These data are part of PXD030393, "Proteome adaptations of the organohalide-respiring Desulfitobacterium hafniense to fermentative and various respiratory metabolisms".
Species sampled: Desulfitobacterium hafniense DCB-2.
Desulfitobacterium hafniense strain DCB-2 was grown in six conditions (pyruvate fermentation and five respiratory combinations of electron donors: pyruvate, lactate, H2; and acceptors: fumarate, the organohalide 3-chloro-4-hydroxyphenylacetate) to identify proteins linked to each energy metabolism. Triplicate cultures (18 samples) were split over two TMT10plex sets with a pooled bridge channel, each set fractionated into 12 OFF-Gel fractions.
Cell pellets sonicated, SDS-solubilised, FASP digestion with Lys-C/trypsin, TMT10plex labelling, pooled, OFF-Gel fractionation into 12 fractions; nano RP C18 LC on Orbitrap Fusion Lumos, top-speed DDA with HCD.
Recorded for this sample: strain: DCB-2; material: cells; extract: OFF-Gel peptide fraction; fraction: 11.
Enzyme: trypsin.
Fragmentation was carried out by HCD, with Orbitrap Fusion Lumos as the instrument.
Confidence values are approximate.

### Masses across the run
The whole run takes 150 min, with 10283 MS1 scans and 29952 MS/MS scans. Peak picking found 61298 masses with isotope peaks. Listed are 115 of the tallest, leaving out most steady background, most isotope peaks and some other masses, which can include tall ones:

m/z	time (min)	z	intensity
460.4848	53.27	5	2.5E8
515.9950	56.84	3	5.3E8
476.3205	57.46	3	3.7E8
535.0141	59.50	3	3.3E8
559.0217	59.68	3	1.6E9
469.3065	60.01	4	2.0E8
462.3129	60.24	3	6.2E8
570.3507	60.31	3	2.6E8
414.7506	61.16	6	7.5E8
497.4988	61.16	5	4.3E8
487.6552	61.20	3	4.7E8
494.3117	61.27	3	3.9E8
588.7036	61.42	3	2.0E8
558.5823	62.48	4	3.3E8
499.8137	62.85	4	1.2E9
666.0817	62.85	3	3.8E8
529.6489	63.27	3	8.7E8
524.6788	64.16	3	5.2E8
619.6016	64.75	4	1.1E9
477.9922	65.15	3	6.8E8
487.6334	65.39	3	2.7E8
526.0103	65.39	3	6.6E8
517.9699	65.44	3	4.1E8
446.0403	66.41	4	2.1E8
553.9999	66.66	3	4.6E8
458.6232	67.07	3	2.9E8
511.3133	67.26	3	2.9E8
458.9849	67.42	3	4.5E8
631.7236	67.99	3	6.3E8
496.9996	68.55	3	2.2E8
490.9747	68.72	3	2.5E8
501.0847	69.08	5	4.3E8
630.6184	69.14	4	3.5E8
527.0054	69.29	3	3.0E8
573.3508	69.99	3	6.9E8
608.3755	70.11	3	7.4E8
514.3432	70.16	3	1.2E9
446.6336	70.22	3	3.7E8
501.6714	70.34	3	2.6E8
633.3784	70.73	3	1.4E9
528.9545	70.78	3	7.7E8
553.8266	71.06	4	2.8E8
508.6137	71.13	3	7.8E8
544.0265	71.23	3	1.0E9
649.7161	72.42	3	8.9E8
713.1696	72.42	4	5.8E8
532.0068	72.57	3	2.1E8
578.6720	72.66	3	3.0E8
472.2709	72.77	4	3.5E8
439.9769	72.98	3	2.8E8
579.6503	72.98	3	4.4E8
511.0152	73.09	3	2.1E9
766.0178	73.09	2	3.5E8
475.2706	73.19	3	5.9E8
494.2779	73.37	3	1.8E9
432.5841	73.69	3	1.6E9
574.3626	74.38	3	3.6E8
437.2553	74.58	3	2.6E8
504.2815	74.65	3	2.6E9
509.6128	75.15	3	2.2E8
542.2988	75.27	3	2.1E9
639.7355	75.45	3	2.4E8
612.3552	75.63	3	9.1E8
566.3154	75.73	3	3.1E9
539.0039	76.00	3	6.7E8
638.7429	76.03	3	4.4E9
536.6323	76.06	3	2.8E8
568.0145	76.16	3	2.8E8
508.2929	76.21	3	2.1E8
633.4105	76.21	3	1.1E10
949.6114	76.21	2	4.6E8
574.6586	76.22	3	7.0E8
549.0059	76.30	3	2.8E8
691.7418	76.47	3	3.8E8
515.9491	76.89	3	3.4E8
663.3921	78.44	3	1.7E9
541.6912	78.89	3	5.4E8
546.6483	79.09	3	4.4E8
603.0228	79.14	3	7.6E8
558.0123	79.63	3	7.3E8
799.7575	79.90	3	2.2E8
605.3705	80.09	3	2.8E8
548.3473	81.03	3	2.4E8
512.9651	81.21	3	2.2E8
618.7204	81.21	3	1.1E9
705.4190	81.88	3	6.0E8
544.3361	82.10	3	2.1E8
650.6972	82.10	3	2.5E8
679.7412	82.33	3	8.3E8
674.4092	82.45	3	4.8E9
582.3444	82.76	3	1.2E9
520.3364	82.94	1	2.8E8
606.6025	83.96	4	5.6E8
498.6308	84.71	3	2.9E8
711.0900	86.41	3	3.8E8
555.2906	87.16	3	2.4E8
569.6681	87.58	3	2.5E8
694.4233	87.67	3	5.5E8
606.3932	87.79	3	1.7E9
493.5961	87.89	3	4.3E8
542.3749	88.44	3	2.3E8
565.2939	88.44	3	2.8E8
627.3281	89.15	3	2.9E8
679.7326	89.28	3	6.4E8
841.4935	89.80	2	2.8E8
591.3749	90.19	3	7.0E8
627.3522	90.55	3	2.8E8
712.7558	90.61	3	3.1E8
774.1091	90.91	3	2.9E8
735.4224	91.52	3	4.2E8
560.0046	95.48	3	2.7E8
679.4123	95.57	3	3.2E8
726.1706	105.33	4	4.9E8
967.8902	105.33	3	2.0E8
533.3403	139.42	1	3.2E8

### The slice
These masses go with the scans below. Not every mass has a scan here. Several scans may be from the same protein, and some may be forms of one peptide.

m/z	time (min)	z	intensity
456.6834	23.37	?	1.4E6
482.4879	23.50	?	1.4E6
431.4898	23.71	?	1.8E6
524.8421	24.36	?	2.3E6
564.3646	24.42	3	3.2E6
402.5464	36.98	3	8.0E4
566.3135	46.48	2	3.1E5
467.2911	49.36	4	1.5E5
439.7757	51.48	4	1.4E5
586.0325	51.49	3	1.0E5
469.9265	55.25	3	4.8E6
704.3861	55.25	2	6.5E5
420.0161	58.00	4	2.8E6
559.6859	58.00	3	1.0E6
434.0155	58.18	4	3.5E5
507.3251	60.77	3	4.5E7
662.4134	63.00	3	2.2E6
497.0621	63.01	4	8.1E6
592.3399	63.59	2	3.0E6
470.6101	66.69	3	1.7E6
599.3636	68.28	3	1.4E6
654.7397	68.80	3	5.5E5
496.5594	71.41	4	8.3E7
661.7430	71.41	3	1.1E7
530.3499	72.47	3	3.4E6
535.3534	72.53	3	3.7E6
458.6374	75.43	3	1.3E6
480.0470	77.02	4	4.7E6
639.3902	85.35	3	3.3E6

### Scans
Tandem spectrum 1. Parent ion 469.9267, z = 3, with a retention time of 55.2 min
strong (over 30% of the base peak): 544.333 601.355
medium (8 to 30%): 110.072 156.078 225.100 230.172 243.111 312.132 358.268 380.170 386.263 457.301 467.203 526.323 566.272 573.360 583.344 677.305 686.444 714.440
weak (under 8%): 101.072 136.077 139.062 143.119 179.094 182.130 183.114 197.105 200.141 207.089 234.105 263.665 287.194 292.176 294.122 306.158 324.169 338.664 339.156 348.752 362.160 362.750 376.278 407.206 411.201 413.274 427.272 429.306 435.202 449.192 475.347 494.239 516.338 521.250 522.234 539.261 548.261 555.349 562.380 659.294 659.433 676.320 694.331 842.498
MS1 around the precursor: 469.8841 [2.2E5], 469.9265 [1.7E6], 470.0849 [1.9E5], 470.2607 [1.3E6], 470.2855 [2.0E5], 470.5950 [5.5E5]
Fragment matches: 601.355 b5, 544.333 b4, 225.100 y2-H2O, 243.111 y2, 386.263 b2, 457.301 b3, 230.172 tag ion, 110.072 imm(H), 156.078 y1, 714.440 b6, 467.203 y4, 686.444 a6, 573.360 a5, 583.344 b5-H2O, 677.305 y6-NH3, 526.323 b4-H2O, 312.132 SHS internal, 358.268 a2, 566.272 y5, 380.170 y3, 101.072 imm(Q), 287.194 b1, 516.338 a4, 842.498 b7, 339.156 y6-NH3(2+), 324.169 VSH internal, 362.160 y3-H2O, 676.320 y6-H2O, 411.201 VSHS internal, 429.306 a3, 449.192 y4-H2O, 294.122 SHS-H2O internal, 306.158 VSH-H2O internal, 694.331 y6, 548.261 y5-H2O, 338.664 y6-H2O(2+), 234.105 y4(2+)
Leading candidate: (tmt)-GVASGIQVSHSH (very strong)
From: Large ribosomal subunit protein bL28 (rpmB, B8FS67)

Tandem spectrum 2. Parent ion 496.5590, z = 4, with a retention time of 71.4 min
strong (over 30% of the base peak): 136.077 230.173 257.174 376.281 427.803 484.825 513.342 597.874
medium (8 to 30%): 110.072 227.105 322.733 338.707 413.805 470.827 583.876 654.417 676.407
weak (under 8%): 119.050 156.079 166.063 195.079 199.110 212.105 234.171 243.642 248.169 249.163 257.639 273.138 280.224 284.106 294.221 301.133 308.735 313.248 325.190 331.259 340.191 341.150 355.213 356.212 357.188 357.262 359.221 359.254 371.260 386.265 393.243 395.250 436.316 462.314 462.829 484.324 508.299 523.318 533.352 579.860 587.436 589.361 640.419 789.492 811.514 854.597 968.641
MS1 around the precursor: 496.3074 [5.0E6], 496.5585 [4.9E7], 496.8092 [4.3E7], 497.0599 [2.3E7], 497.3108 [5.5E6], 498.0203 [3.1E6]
Fragment matches: 484.825 b5(2+), 376.281 y1, 257.174 y2(2+), 597.874 b7(2+), 513.342 y2, 136.077 imm(Y), 230.173 tag ion, 427.803 b4(2+), 110.072 imm(H), 322.733 b2(2+), 676.407 y3, 227.105 PE internal, 654.417 b8(2+), 338.707 y3(2+), 199.110 PE-CO internal, 301.133 YH internal, 533.352 b6(2+), 789.492 y4, 371.260 b3(2+), 340.191 PEL internal, 968.641 b5, 273.138 YH-CO internal, 395.250 y4(2+), 294.221 b1(2+), 212.105 NP internal, 325.190 PIN internal, 589.361 b7-NH3(2+), 587.436 b1, 508.299 y6(2+), 341.150 NPE internal, 359.254 y1-NH3, 854.597 b4
Leading candidate: (tmt)-K(tmt)GPINPELYHK(tmt) (very strong)
From: Citrate synthase (Dhaf_0903, B8FY79)

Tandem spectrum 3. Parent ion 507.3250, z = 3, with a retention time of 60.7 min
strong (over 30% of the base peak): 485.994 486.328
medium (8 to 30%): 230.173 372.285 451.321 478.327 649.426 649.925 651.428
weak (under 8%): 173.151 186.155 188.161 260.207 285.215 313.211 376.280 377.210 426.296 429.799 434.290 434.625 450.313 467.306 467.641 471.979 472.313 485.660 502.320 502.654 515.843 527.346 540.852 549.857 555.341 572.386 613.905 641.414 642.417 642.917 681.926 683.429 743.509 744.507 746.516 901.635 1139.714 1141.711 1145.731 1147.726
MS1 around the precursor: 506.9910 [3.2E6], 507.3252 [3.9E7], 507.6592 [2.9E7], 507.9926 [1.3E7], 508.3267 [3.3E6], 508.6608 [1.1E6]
Fragment matches: 486.328 parent-CH4SO(3+)+i, 485.994 parent-CH4SO(3+), 230.173 tag ion, 451.321 y4(2+), 555.341 b3-CH4SO, 376.280 y1, 572.386 y6(2+), 515.843 y5(2+), 901.635 y4, 426.296 b2-CH4SO, 377.210 b1
Leading candidate: (tmt)-M(ox)IEPAK(tmt)K(tmt) (strong)
From: Alpha-ribazole transporter (Dhaf_3889, B8FSB7)

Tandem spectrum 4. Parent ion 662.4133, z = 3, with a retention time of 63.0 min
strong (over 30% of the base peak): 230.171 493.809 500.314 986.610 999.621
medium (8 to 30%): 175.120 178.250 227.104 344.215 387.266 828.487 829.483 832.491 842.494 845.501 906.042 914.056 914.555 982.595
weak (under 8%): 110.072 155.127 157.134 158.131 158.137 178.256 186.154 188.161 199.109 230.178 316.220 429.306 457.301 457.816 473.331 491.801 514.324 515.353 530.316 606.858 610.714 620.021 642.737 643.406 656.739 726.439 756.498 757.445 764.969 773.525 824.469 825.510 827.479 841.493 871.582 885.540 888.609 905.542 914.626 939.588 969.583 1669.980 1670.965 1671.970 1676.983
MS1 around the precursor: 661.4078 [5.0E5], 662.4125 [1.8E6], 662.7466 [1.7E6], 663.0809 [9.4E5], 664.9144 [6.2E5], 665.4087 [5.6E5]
Fragment matches: 500.314 y6(2+), 999.621 y6, 986.610 b5, 230.171 tag ion, 493.809 b5(2+), 175.120 y1, 344.215 b1, 982.595 y6-NH3, 387.266 y4(2+), 227.104 PE internal, 656.739 parent-NH3(3+), 773.525 y4, 429.306 a2, 643.406 LGK(tmt)D internal, 457.301 b2, 885.540 y5-NH3, 514.324 b3, 871.582 b4, 199.109 PE-CO internal, 756.498 y4-NH3, 825.510 PEIQK(tmt) internal, 316.220 a1, 606.858 b7(2+), 491.801 y6-NH3(2+), 515.353 y2-NH3, 530.316 GK(tmt)D internal, 764.969 y9(2+), 969.583 b5-NH3
Leading candidate: (tmt)-NLGK(tmt)DPEIQK(tmt)R (very strong)
From: [methyl-Co(III) glycine betaine-specific corrinoid protein]--tetrahydrofolate methyltransferase (mtgA, Q24SP6)

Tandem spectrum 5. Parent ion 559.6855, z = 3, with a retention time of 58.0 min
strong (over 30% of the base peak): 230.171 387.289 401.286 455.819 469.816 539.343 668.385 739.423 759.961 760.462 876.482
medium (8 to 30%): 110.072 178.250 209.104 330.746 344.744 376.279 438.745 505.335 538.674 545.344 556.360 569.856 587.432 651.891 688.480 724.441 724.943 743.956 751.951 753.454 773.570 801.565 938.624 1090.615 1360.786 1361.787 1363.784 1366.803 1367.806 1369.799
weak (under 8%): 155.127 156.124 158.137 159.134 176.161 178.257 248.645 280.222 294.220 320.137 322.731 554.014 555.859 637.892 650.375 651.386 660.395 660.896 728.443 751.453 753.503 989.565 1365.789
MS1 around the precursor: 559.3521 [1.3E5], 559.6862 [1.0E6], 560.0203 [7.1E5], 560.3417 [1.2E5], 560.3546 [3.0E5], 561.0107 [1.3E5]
Fragment matches: 739.423 y4, 230.171 tag ion, 469.816 b4(2+), 668.385 y3, 539.343 y2, 401.286 b3(2+), 876.482 y5, 376.279 y1, 344.744 b2(2+), 569.856 b6(2+), 110.072 imm(H), 505.335 b5(2+), 688.480 b2, 801.565 b3, 587.432 b1, 438.745 y5(2+), 209.104 HA internal, 1090.615 y7, 773.570 a3, 651.891 b7(2+)+i, 938.624 b4, 651.386 b7(2+), 989.565 y6, 650.375 y3-H2O, 554.014 parent-NH3(3+), 294.220 b1(2+)
Leading candidate: (tmt)-K(tmt)TLHAEYK(tmt) (very strong)
From: P-type Ca(2+) transporter (Dhaf_2380, B8FTH5)

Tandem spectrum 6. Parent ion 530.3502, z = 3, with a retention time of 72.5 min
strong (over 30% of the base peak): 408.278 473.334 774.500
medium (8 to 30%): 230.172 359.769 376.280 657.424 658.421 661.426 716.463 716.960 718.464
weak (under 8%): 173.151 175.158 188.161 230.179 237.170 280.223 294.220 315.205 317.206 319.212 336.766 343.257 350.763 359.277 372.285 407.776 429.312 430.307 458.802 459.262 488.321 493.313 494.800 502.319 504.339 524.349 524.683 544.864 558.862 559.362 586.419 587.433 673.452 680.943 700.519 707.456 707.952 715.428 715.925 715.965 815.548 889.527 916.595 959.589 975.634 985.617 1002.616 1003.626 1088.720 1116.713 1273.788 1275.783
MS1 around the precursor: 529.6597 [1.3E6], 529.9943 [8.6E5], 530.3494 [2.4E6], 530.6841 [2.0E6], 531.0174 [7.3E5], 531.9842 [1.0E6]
Fragment matches: 408.278 b3(2+), 473.334 y2, 774.500 y5, 230.172 tag ion, 376.280 y1, 502.319 b5(2+), 815.548 b3, 1003.626 b5, 294.220 b1(2+), 587.433 b1, 889.527 y6, 1088.720 a6, 458.802 b4(2+), 350.763 b2(2+), 673.452 y4, 1116.713 b6, 586.419 y3, 559.362 b6(2+)+i, 493.313 b5-H2O(2+), 558.862 b6(2+), 700.519 b2, 524.349 parent-H2O(3+), 237.170 y2(2+), 975.634 a5, 1002.616 y7, 985.617 b5-H2O, 916.595 b4
Leading candidate: (tmt)-K(tmt)LN(deam)TSIPK(tmt) (very strong)
From: L-lactate permease (Dhaf_3391, B8G2Q9)

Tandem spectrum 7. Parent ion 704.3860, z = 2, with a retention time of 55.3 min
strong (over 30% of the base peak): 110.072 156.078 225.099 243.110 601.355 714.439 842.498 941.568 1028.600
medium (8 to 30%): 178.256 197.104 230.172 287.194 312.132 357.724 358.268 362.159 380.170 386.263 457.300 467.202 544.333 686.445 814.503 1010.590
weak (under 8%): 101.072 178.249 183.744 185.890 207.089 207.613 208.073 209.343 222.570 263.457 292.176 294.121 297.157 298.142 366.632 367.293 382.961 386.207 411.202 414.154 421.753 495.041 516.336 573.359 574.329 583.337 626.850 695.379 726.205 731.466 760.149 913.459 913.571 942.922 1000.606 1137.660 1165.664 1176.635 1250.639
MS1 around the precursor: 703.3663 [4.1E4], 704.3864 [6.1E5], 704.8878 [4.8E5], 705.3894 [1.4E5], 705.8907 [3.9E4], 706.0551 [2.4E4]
Same neutral mass as scan 1, in a different charge state and at about the same time. Recurring here: scan 1's b4, b5, b6, b7, y1, y2, y3 and y4.
Fragment matches: 842.498 b7, 110.072 imm(H), 714.439 b6, 225.099 y2-H2O, 601.355 b5, 1028.600 b9, 243.110 y2, 941.568 b8, 156.078 y1, 1010.590 b9-H2O, 686.445 a6, 457.300 b3, 386.263 b2, 544.333 b4, 287.194 b1, 380.170 y3, 230.172 tag ion, 814.503 a7, 467.202 y4, 312.132 SHS internal, 358.268 a2, 362.159 y3-H2O, 695.379 parent-H2O(2+), 1000.606 a9, 626.850 b11(2+), 913.571 a8, 583.337 b10(2+), 574.329 b10-H2O(2+), 294.121 SHS-H2O internal, 1165.664 b10, 101.072 imm(Q), 1137.660 a10, 516.336 a4, 386.207 SGIQ internal, 573.359 a5, 411.202 VSHS internal
Leading candidate: (tmt)-GVASGIQVSHSH (very strong)
From: Large ribosomal subunit protein bL28 (rpmB, B8FS67)

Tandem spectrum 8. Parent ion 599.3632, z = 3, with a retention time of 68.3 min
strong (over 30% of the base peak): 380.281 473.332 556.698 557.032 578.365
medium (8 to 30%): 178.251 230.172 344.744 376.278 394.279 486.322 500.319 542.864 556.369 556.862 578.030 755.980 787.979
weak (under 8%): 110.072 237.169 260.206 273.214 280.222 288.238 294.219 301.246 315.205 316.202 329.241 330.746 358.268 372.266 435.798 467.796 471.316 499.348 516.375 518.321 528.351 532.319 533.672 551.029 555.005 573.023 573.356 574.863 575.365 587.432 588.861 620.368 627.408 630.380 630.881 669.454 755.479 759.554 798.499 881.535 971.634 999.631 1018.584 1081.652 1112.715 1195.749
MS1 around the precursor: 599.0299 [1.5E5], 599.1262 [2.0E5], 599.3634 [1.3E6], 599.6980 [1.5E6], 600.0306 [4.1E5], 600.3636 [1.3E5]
Fragment matches: 473.332 y2, 230.172 tag ion, 556.369 y3-CH4SO, 394.279 b3(2+), 376.278 y1, 578.030 parent-CH4SO(3+), 344.744 b2(2+), 532.319 b5(2+), 999.631 b5-CH4SO, 588.861 b6(2+), 1112.715 b6-CH4SO, 669.454 y4-CH4SO, 587.432 b1, 237.169 y2(2+), 620.368 y3, 798.499 y5-CH4SO, 467.796 b4(2+), 358.268 y1-H2O, 294.219 b1(2+), 759.554 a3
Leading candidate: (tmt)-K(tmt)TVM(ox)ELM(ox)PK(tmt) (very strong)
From: Pseudouridine synthase (Dhaf_3411, B8FPJ7)

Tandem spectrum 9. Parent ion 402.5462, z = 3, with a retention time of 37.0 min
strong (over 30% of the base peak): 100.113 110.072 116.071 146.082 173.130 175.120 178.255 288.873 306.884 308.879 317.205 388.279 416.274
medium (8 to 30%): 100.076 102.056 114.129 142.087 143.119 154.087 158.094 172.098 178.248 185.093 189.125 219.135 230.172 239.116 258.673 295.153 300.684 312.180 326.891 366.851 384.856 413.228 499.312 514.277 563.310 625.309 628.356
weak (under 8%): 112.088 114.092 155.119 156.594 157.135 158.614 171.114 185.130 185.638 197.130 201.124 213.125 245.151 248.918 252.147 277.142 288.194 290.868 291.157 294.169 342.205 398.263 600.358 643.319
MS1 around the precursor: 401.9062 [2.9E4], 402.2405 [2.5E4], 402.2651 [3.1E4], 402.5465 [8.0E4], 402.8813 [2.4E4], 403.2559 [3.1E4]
Fragment matches: 416.274 b2, 317.205 b1, 175.120 y1, 388.279 a2, 110.072 imm(H), 413.228 y3, 312.180 y2, 514.277 y4, 102.056 imm(E), 230.172 tag ion, 499.312 b3-CH4SO, 628.356 b4-CH4SO, 563.310 b3, 295.153 y2-NH3, 625.309 y5-H2O, 158.094 y1-NH3, 398.263 b2-H2O, 156.594 y2(2+), 643.319 y5, 112.088 imm(R-NH3), 294.169 y2-H2O
Leading candidate: (tmt)-SVM(ox)ETTHR (very strong)
From: Phosphoribulokinase/uridine kinase (Dhaf_3054, B8G016)

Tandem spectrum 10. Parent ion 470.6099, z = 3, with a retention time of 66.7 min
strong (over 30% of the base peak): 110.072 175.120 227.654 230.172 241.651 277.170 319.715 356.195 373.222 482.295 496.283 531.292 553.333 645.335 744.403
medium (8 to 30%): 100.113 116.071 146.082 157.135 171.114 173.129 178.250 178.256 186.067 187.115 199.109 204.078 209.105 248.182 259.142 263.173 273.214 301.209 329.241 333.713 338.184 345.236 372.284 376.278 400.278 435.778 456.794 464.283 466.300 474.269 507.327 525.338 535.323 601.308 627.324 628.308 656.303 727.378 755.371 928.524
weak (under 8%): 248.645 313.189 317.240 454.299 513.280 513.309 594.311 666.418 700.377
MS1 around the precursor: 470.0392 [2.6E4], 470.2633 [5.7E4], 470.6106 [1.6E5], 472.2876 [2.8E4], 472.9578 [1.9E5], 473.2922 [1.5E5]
Fragment matches: 241.651 b2(2+), 645.335 y6, 482.295 b2, 230.172 tag ion, 553.333 b3, 744.403 y7, 356.195 y3-NH3, 110.072 imm(H), 277.170 b3(2+), 373.222 y3, 531.292 y5, 175.120 y1, 628.308 y6-NH3, 329.241 b1, 535.323 b3-H2O, 727.378 y7-NH3, 525.338 a3, 464.283 b2-H2O, 333.713 b4(2+), 928.524 y9, 187.115 y3(2+), 171.114 TP-CO internal, 474.269 y4, 199.109 TP internal, 338.184 H(ox)AI internal, 627.324 y6-H2O, 259.142 y2-NH3, 666.418 b4, 513.280 y5-H2O, 454.299 a2
Leading candidate: (tmt)-VH(ox)AIVNGTPTR (moderate)
From: Large ribosomal subunit protein bL28 (rpmB, B8FS67), if the peptide is right

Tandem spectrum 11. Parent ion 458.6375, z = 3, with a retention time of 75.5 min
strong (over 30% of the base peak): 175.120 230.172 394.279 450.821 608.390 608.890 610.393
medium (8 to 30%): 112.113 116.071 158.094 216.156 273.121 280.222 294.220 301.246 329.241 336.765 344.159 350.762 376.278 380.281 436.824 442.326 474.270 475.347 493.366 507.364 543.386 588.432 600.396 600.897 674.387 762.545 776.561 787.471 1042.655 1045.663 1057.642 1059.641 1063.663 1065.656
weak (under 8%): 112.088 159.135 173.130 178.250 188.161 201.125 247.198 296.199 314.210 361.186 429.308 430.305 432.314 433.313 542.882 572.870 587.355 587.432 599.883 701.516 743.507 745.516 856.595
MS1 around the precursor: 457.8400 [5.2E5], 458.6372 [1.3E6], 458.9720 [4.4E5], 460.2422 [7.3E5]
Fragment matches: 175.120 y1, 230.172 tag ion, 450.821 b4(2+), 394.279 b3(2+), 600.897 b7(2+)+i, 600.396 b7(2+), 507.364 b5(2+), 674.387 y6, 787.471 y7, 294.220 b1(2+), 158.094 y1-NH3, 474.270 y4, 273.121 y2-NH3, 543.386 b6(2+)+i, 350.762 b2(2+), 344.159 y3-NH3, 361.186 y3, 587.355 y5, 542.882 b6(2+), 112.088 imm(R-NH3), 587.432 b1, 296.199 ISL-H2O internal, 314.210 ISL internal
Leading candidate: (tmt)-K(tmt)ISLIADR (very strong)
From: Phosphoribulokinase/uridine kinase (Dhaf_3054, B8G016)

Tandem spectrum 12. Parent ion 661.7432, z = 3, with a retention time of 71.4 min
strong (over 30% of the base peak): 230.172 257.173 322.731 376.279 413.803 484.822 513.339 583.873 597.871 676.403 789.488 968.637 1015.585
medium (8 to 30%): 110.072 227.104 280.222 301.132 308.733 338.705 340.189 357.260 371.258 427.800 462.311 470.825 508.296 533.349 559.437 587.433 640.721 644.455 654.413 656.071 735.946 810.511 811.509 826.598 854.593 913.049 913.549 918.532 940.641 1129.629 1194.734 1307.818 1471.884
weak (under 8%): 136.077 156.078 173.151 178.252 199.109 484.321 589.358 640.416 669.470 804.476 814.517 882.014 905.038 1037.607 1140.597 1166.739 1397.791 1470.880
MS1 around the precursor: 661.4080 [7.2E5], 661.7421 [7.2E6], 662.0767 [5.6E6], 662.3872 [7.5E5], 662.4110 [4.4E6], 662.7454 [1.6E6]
Same neutral mass as scan 2, in a different charge state and at about the same time. Recurring here: scan 2's b8(2+), y1, y2, y2(2+), y3, y3(2+), y4 and y6(2+).
Fragment matches: 484.822 b5(2+), 513.339 y2, 597.871 b7(2+), 376.279 y1, 230.172 tag ion, 676.403 y3, 968.637 b5, 1015.585 y6, 789.488 y4, 322.731 b2(2+), 257.173 y2(2+), 427.800 b4(2+), 654.413 b8(2+), 587.433 b1, 826.598 a4, 227.104 PE internal, 110.072 imm(H), 1194.734 b7, 644.455 b2, 854.593 b4, 533.349 b6(2+), 340.189 PEL internal, 508.296 y6(2+), 371.258 b3(2+), 918.532 y5, 1307.818 b8, 338.705 y3(2+), 1129.629 y7, 301.132 YH internal, 1471.884 b9+i, 656.071 parent-NH3(3+), 735.946 b9(2+), 940.641 a5, 559.437 a1, 136.077 imm(Y), 199.109 PE-CO internal, 589.358 b7-NH3(2+), 1166.739 a7, 1470.880 b9, 804.476 b10(2+)
Leading candidate: (tmt)-K(tmt)GPINPELYHK(tmt) (very strong)
From: Citrate synthase (Dhaf_0903, B8FY79)

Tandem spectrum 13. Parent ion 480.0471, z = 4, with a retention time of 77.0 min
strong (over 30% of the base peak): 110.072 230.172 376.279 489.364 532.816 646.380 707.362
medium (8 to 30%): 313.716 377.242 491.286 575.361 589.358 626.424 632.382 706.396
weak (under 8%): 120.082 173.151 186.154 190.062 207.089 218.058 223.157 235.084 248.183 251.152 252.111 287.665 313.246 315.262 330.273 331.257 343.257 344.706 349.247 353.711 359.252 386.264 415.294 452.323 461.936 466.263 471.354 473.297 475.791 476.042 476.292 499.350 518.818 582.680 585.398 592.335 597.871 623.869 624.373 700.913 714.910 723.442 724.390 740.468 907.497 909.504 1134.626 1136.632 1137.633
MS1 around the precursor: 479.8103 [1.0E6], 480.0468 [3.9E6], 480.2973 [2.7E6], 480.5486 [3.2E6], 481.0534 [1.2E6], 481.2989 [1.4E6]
Fragment matches: 376.279 y1, 230.172 tag ion, 489.364 y2, 646.380 b7(2+), 110.072 imm(H), 532.816 b5(2+), 707.362 b4, 589.358 b6(2+), 491.286 b2, 706.396 b8-NH3(2+), 377.242 b1, 626.424 y3, 313.716 y3(2+), 223.157 HI-CO internal, 476.042 parent-NH3(4+)+i, 592.335 b3, 585.398 K(tmt)LN internal, 476.292 parent-NH3(4+)+2i, 475.791 parent-NH3(4+), 714.910 b8(2+), 349.247 a1, 740.468 y4, 120.082 imm(F), 252.111 NH internal, 471.354 y2-H2O, 359.252 y1-NH3, 251.152 HI internal, 723.442 y4-NH3, 473.297 DK(tmt) internal
Leading candidate: (tmt)-FNTDK(tmt)LNHIK(tmt) (very strong)
From: Ferredoxin-like protein (Dhaf_2773, B8FX78)

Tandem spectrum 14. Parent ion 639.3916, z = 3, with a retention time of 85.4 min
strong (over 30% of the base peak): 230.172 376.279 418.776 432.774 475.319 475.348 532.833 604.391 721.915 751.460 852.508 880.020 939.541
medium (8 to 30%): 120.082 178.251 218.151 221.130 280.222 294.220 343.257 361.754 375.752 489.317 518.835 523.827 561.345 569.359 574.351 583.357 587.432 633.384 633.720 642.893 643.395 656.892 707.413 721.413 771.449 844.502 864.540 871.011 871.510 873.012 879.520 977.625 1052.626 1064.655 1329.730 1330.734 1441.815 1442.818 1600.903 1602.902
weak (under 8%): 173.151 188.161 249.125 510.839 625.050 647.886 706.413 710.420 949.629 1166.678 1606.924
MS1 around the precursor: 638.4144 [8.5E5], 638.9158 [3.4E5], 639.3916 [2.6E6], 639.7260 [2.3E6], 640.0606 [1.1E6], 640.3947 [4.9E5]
Fragment matches: 230.172 tag ion, 432.774 b3(2+), 376.279 y1, 475.348 y2, 939.541 y6, 532.833 b5(2+), 604.391 y3, 751.460 y4, 721.915 b8(2+)+i, 852.508 y5, 721.413 b8(2+), 583.357 b6(2+), 864.540 b3, 489.317 b4(2+), 574.351 b6-H2O(2+), 633.720 parent-NH3(3+), 375.752 b2(2+), 656.892 b7(2+), 633.384 parent-H2O(3+), 120.082 imm(F), 294.220 b1(2+), 587.432 b1, 977.625 b4, 1442.818 b8+i, 523.827 b5-H2O(2+), 221.130 TF-CO internal, 1052.626 y7, 1064.655 b5, 1330.734 y9+i, 1329.730 y9, 1441.815 b8, 1166.678 y8, 249.125 TF internal, 949.629 a4, 647.886 b7-H2O(2+)
Leading candidate: (tmt)-K(tmt)YNISTFEVK(tmt) (very strong)
From: HAD superfamily hydrolase-like protein (Dhaf_4177, B8FTU3)

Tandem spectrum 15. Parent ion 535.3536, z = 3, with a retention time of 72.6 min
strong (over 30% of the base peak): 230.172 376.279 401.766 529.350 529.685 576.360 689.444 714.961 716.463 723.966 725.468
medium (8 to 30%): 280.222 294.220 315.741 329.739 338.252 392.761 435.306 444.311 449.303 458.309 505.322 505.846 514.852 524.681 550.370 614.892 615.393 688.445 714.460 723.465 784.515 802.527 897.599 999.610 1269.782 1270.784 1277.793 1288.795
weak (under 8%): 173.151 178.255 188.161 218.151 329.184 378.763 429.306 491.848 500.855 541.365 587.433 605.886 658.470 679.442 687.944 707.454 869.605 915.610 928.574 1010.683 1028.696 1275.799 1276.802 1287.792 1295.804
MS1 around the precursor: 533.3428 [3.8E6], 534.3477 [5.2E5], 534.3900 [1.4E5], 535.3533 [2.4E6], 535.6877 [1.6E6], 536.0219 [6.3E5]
Fragment matches: none made
Leading candidate: unknown

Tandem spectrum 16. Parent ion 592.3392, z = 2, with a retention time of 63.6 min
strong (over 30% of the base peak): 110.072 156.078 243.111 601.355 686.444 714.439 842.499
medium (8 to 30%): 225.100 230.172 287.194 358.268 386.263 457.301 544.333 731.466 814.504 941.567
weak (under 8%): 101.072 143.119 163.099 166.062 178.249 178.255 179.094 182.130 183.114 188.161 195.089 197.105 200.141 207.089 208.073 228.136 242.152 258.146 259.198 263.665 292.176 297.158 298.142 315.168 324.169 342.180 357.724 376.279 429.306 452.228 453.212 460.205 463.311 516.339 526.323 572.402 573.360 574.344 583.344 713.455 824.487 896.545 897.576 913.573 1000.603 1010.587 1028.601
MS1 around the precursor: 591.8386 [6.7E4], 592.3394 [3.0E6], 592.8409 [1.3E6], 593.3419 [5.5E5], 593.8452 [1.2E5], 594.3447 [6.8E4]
Compared with scan 7, the neutral mass is about 224.09 Da lighter. Shared peaks include scan 7's b4, b5, b6, b7, b8, b9, y1 and y2.
Fragment matches: 601.355 b5, 156.078 y1, 842.499 b7, 714.439 b6, 243.111 y2, 110.072 imm(H), 686.444 a6, 225.100 y2-H2O, 544.333 b4, 457.301 b3, 386.263 b2, 230.172 tag ion, 814.504 a7, 358.268 a2, 941.567 b8, 287.194 b1, 101.072 imm(Q), 573.360 a5, 583.344 b5-H2O, 1028.601 b9, 342.180 y3, 516.339 a4, 913.573 a8, 526.323 b4-H2O, 429.306 a3, 1010.587 b9-H2O, 453.212 y4-NH3, 259.198 a1, 297.158 QVS-H2O internal, 1000.603 a9, 242.152 IQ internal, 200.141 QV-CO internal, 315.168 QVS internal, 452.228 y4-H2O, 324.169 y3-H2O, 824.487 b7-H2O, 228.136 QV internal, 258.146 VAS internal
Leading candidate: (tmt)-GVASGIQVSH (very strong)
From: Large ribosomal subunit protein bL28 (rpmB, B8FS67)

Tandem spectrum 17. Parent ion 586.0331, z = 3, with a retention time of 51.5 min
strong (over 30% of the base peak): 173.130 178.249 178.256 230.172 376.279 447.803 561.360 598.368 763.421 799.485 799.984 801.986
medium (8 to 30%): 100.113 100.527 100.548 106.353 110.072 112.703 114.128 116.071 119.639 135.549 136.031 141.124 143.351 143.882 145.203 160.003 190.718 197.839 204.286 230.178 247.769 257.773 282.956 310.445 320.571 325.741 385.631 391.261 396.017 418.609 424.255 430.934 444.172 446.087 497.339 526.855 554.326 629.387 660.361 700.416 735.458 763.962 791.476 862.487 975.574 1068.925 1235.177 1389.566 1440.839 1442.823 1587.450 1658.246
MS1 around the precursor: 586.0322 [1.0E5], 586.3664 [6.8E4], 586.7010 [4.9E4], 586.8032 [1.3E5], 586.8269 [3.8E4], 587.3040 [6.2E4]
Fragment matches: 230.172 tag ion, 561.360 y3, 763.421 y5, 598.368 b7(2+), 376.279 y1, 447.803 b4(2+), 862.487 y6, 391.261 b3(2+), 110.072 imm(H), 975.574 y7, 735.458 y9(2+), 424.255 b2, 497.339 b5(2+)
Leading candidate: (tmt)-GHK(tmt)IVSDGQK(tmt) (very strong)
From: [methyl-Co(III) glycine betaine-specific corrinoid protein]--tetrahydrofolate methyltransferase (mtgA, Q24SP6)

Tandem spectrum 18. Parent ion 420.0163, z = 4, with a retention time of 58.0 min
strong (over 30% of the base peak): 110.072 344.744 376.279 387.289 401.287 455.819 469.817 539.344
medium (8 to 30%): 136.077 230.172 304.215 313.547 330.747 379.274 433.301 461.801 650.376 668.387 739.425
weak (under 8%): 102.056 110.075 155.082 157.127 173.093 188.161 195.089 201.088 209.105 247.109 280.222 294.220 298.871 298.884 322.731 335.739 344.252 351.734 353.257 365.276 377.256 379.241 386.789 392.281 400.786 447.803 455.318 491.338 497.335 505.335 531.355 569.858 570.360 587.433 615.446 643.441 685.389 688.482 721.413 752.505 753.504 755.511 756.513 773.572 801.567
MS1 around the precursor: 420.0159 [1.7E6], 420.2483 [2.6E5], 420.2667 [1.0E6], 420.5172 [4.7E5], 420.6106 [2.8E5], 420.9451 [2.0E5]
Same neutral mass as scan 5, in a different charge state and at about the same time. Shared peaks include that scan's b3(2+), b4(2+), b5(2+), b6(2+), y1, y2, y3 and y4.
Fragment matches: 401.287 b3(2+), 110.072 imm(H), 344.744 b2(2+), 539.344 y2, 376.279 y1, 469.817 b4(2+), 230.172 tag ion, 668.387 y3, 136.077 imm(Y), 739.425 y4, 650.376 y3-H2O, 313.547 b4(3+), 173.093 AE-CO internal, 801.567 b3, 688.482 b2, 294.220 b1(2+), 505.335 b5(2+), 570.360 b6(2+)+i, 569.858 b6(2+), 102.056 imm(E), 773.572 a3, 201.088 AE internal, 587.433 b1, 335.739 b2-H2O(2+), 209.105 HA internal, 392.281 b3-H2O(2+), 721.413 y4-H2O
Leading candidate: (tmt)-K(tmt)TLHAEYK(tmt) (very strong)
From: P-type Ca(2+) transporter (Dhaf_2380, B8FTH5)

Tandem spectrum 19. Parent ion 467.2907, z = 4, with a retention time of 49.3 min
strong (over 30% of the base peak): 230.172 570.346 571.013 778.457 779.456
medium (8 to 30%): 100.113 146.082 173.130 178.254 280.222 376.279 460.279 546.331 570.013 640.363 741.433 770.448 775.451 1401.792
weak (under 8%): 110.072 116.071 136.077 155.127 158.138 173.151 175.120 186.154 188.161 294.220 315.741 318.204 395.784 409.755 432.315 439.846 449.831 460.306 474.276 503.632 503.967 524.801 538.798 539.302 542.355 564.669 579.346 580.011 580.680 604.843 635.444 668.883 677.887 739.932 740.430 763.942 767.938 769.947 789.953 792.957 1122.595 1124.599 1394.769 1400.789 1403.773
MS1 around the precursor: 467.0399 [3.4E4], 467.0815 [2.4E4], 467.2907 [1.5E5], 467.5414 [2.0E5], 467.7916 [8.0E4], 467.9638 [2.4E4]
Fragment matches: 230.172 tag ion, 376.279 y1, 640.363 y7(2+), 460.306 y4(2+), 604.843 y6(2+), 395.784 y3(2+), 294.220 b1(2+), 474.276 b4(2+), 409.755 b3(2+), 539.302 b5(2+)+i, 538.798 b5(2+)
Leading candidate: (tmt)-K(tmt)AC(cam)EEGK(tmt)K(tmt) (strong)
From: Uncharacterized protein (Dhaf_1039, B8FZM5)

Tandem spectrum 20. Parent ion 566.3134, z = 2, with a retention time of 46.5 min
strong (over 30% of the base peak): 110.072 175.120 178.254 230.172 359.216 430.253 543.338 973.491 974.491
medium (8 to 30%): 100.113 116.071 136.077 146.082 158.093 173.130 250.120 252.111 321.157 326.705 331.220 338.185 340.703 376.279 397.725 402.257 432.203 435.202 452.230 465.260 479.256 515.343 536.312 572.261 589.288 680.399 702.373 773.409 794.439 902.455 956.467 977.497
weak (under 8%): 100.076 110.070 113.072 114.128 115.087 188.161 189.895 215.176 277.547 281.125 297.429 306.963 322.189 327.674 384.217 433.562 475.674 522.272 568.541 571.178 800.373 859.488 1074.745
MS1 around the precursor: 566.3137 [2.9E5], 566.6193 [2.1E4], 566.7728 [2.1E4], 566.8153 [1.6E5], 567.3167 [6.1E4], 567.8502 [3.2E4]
Fragment matches: 543.338 b3, 110.072 imm(H), 430.253 b2, 175.120 y1, 230.172 tag ion, 359.216 b1, 340.703 b4(2+), 773.409 y6, 397.725 b5(2+), 794.439 b5, 252.111 HN internal, 589.288 y4, 435.202 y3-NH3, 680.399 b4, 515.343 a3, 158.093 y1-NH3, 572.261 y4-NH3, 331.220 a1, 402.257 a2, 452.230 y3, 479.256 b6(2+), 321.157 y2-NH3, 702.373 y5, 338.185 y2, 136.077 imm(Y), 322.189 ALH internal
Leading candidate: (tmt)-EALHNYR (very strong)
From: N5-carboxyaminoimidazole ribonucleotide mutase (purE, B8FNZ9)

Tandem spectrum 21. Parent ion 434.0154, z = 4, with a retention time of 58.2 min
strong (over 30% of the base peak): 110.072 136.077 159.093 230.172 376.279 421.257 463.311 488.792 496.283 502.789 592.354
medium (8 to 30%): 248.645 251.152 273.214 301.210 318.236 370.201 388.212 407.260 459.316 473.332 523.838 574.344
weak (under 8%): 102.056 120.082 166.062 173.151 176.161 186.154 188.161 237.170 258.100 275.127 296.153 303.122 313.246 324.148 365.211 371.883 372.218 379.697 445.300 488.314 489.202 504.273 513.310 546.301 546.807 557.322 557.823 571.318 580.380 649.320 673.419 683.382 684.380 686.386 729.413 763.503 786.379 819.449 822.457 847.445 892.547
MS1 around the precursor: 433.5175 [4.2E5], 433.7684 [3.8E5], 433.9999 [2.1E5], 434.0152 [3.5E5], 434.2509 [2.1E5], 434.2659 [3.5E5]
Fragment matches: 110.072 imm(H), 230.172 tag ion, 376.279 y1, 159.093 imm(W), 473.332 y2, 388.212 b3, 523.838 y5(2+), 574.344 ESK(tmt) internal, 459.316 y4(2+), 251.152 b2, 370.201 b3-H2O, 580.380 y6(2+), 102.056 imm(E), 673.419 y7(2+), 237.170 y2(2+)
Leading candidate: LHHWLESK(tmt)PK(tmt) (very strong)
From: Phosphoribulokinase/uridine kinase (Dhaf_3054, B8G016)

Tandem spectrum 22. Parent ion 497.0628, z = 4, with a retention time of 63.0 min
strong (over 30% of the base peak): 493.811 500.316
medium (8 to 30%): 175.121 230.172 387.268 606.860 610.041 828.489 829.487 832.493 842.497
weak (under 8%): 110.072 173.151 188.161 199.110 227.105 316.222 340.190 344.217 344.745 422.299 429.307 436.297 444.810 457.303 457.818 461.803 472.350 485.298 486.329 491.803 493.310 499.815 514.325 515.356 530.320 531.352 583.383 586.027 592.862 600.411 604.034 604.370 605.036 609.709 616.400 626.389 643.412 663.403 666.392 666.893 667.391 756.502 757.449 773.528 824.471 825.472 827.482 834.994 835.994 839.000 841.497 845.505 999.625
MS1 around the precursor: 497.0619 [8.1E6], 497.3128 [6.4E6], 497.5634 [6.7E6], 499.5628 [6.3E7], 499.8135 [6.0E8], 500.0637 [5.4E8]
Same neutral mass as scan 4, at another charge and at about the same time. The peaks in common include that scan's b3, b5(2+), b7(2+), y1, y4, y4(2+), y6 and y6(2+).
Fragment matches: 500.316 y6(2+), 493.811 b5(2+), 230.172 tag ion, 387.268 y4(2+), 606.860 b7(2+), 175.121 y1, 344.217 b1, 227.105 PE internal, 643.412 y3-NH3, 436.297 b4(2+), 515.356 y2-NH3, 999.625 y6, 530.320 GK(tmt)D internal, 457.303 b2, 491.803 y6-NH3(2+), 756.502 y4-NH3, 199.110 PE-CO internal, 514.325 b3, 429.307 a2, 316.222 a1, 485.298 b5-NH3(2+), 340.190 PEI internal, 486.329 a3, 773.528 y4, 663.403 b8(2+)
Leading candidate: (tmt)-NLGK(tmt)DPEIQK(tmt)R (very strong)
From: [methyl-Co(III) glycine betaine-specific corrinoid protein]--tetrahydrofolate methyltransferase (mtgA, Q24SP6)

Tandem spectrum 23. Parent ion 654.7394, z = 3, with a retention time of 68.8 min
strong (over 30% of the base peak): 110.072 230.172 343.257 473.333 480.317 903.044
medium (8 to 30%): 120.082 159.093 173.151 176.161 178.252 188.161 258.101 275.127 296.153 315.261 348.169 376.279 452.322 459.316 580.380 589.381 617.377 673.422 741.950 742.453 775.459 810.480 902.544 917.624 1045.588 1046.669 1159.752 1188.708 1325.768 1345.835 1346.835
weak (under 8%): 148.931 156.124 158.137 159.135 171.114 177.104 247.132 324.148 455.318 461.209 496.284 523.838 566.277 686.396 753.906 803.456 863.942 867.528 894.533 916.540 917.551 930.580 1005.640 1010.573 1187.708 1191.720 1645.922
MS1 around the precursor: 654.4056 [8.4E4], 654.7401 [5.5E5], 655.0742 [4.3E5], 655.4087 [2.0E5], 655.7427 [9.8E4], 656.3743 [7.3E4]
Against scan 21, this peptide measures about 229.16 Da heavier. The peaks in common include scan 21's y1, y2, y4(2+), y5(2+), y6(2+) and y7(2+). Moved by the same mass: scan 21's b2 to 480.317, b3 to 617.377.
Fragment matches: 230.172 tag ion, 473.333 y2, 480.317 b2, 343.257 b1, 110.072 imm(H), 742.453 y8(2+)+i, 315.261 a1, 275.127 HH internal, 376.279 y1, 617.377 b3, 741.950 y8(2+), 673.422 y7(2+), 1046.669 y5, 459.316 y4(2+), 1159.752 y6, 917.624 y4, 1346.835 y7+i, 580.380 y6(2+), 452.322 a2, 1345.835 y7, 589.381 a3, 159.093 imm(W), 296.153 HW-CO internal, 810.480 y9(2+), 1045.588 b6, 775.459 a4, 324.148 HW internal, 803.456 b4, 247.132 HH-CO internal, 523.838 y5(2+), 917.551 b5+i, 566.277 HWLE internal, 916.540 b5, 455.318 y2-H2O, 461.209 HHW internal
Leading candidate: (tmt)-LHHWLESK(tmt)PK(tmt) (very strong)
From: Phosphoribulokinase/uridine kinase (Dhaf_3054, B8G016)

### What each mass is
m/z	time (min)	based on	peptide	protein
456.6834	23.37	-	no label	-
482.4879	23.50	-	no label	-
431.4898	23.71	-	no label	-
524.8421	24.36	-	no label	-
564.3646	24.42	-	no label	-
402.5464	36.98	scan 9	(tmt)-SVM(ox)ETTHR	Phosphoribulokinase/uridine kinase (B8G016)
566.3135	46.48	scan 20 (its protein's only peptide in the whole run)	(tmt)-EALHNYR	purE (rests on one peptide)
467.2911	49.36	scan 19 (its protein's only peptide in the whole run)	(tmt)-K(tmt)AC(cam)EEGK(tmt)K(tmt)	Uncharacterized protein (B8FZM5) (rests on one peptide)
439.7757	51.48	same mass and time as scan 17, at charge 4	(tmt)-GHK(tmt)IVSDGQK(tmt)	mtgA
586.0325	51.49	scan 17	(tmt)-GHK(tmt)IVSDGQK(tmt)	mtgA
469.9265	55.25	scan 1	(tmt)-GVASGIQVSHSH	rpmB
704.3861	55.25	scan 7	(tmt)-GVASGIQVSHSH	rpmB
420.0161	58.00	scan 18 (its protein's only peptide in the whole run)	(tmt)-K(tmt)TLHAEYK(tmt)	P-type Ca(2+) transporter (B8FTH5) (rests on one peptide)
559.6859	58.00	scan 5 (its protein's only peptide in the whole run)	(tmt)-K(tmt)TLHAEYK(tmt)	P-type Ca(2+) transporter (B8FTH5) (rests on one peptide)
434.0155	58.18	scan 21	LHHWLESK(tmt)PK(tmt)	Phosphoribulokinase/uridine kinase (B8G016)
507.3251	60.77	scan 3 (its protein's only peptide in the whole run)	(tmt)-M(ox)IEPAK(tmt)K(tmt)	Alpha-ribazole transporter (B8FSB7) (rests on one peptide)
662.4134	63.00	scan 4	(tmt)-NLGK(tmt)DPEIQK(tmt)R	mtgA
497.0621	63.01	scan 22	(tmt)-NLGK(tmt)DPEIQK(tmt)R	mtgA
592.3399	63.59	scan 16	(tmt)-GVASGIQVSH	rpmB
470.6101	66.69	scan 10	(tmt)-VH(ox)AIVNGTPTR (uncertain)	rpmB, if the peptide is right
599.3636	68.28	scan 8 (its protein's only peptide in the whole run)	(tmt)-K(tmt)TVM(ox)ELM(ox)PK(tmt)	Pseudouridine synthase (B8FPJ7) (rests on one peptide)
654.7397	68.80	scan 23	(tmt)-LHHWLESK(tmt)PK(tmt)	Phosphoribulokinase/uridine kinase (B8G016)
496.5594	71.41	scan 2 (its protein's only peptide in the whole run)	(tmt)-K(tmt)GPINPELYHK(tmt)	Citrate synthase (B8FY79) (rests on one peptide)
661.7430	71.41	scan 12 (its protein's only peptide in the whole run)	(tmt)-K(tmt)GPINPELYHK(tmt)	Citrate synthase (B8FY79) (rests on one peptide)
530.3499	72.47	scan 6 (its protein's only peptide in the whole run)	(tmt)-K(tmt)LN(deam)TSIPK(tmt)	L-lactate permease (B8G2Q9) (rests on one peptide)
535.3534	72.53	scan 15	no label	-
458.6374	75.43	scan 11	(tmt)-K(tmt)ISLIADR	Phosphoribulokinase/uridine kinase (B8G016)
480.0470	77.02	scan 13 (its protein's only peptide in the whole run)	(tmt)-FNTDK(tmt)LNHIK(tmt)	Ferredoxin-like protein (B8FX78) (rests on one peptide)
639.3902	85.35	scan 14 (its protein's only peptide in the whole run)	(tmt)-K(tmt)YNISTFEVK(tmt)	HAD superfamily hydrolase-like protein (B8FTU3) (rests on one peptide)

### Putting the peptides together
- Scans 1, 7 and 16: 2 peptides of Large ribosomal subunit protein bL28 (rpmB, B8FS67). These scans cover residues 11-22 of its 63 residues. Scan 10 may belong here too.
- Scans 4, 17 and 22: 2 peptides of [methyl-Co(III) glycine betaine-specific corrinoid protein]--tetrahydrofolate methyltransferase (mtgA, Q24SP6). These scans cover residues 37-46 and 115-125 of its 306 residues.
- Scans 9, 11, 21 and 23: 3 peptides of Phosphoribulokinase/uridine kinase (Dhaf_3054, B8G016). These scans cover residues 2-9, 63-72 and 184-191 of its 462 residues.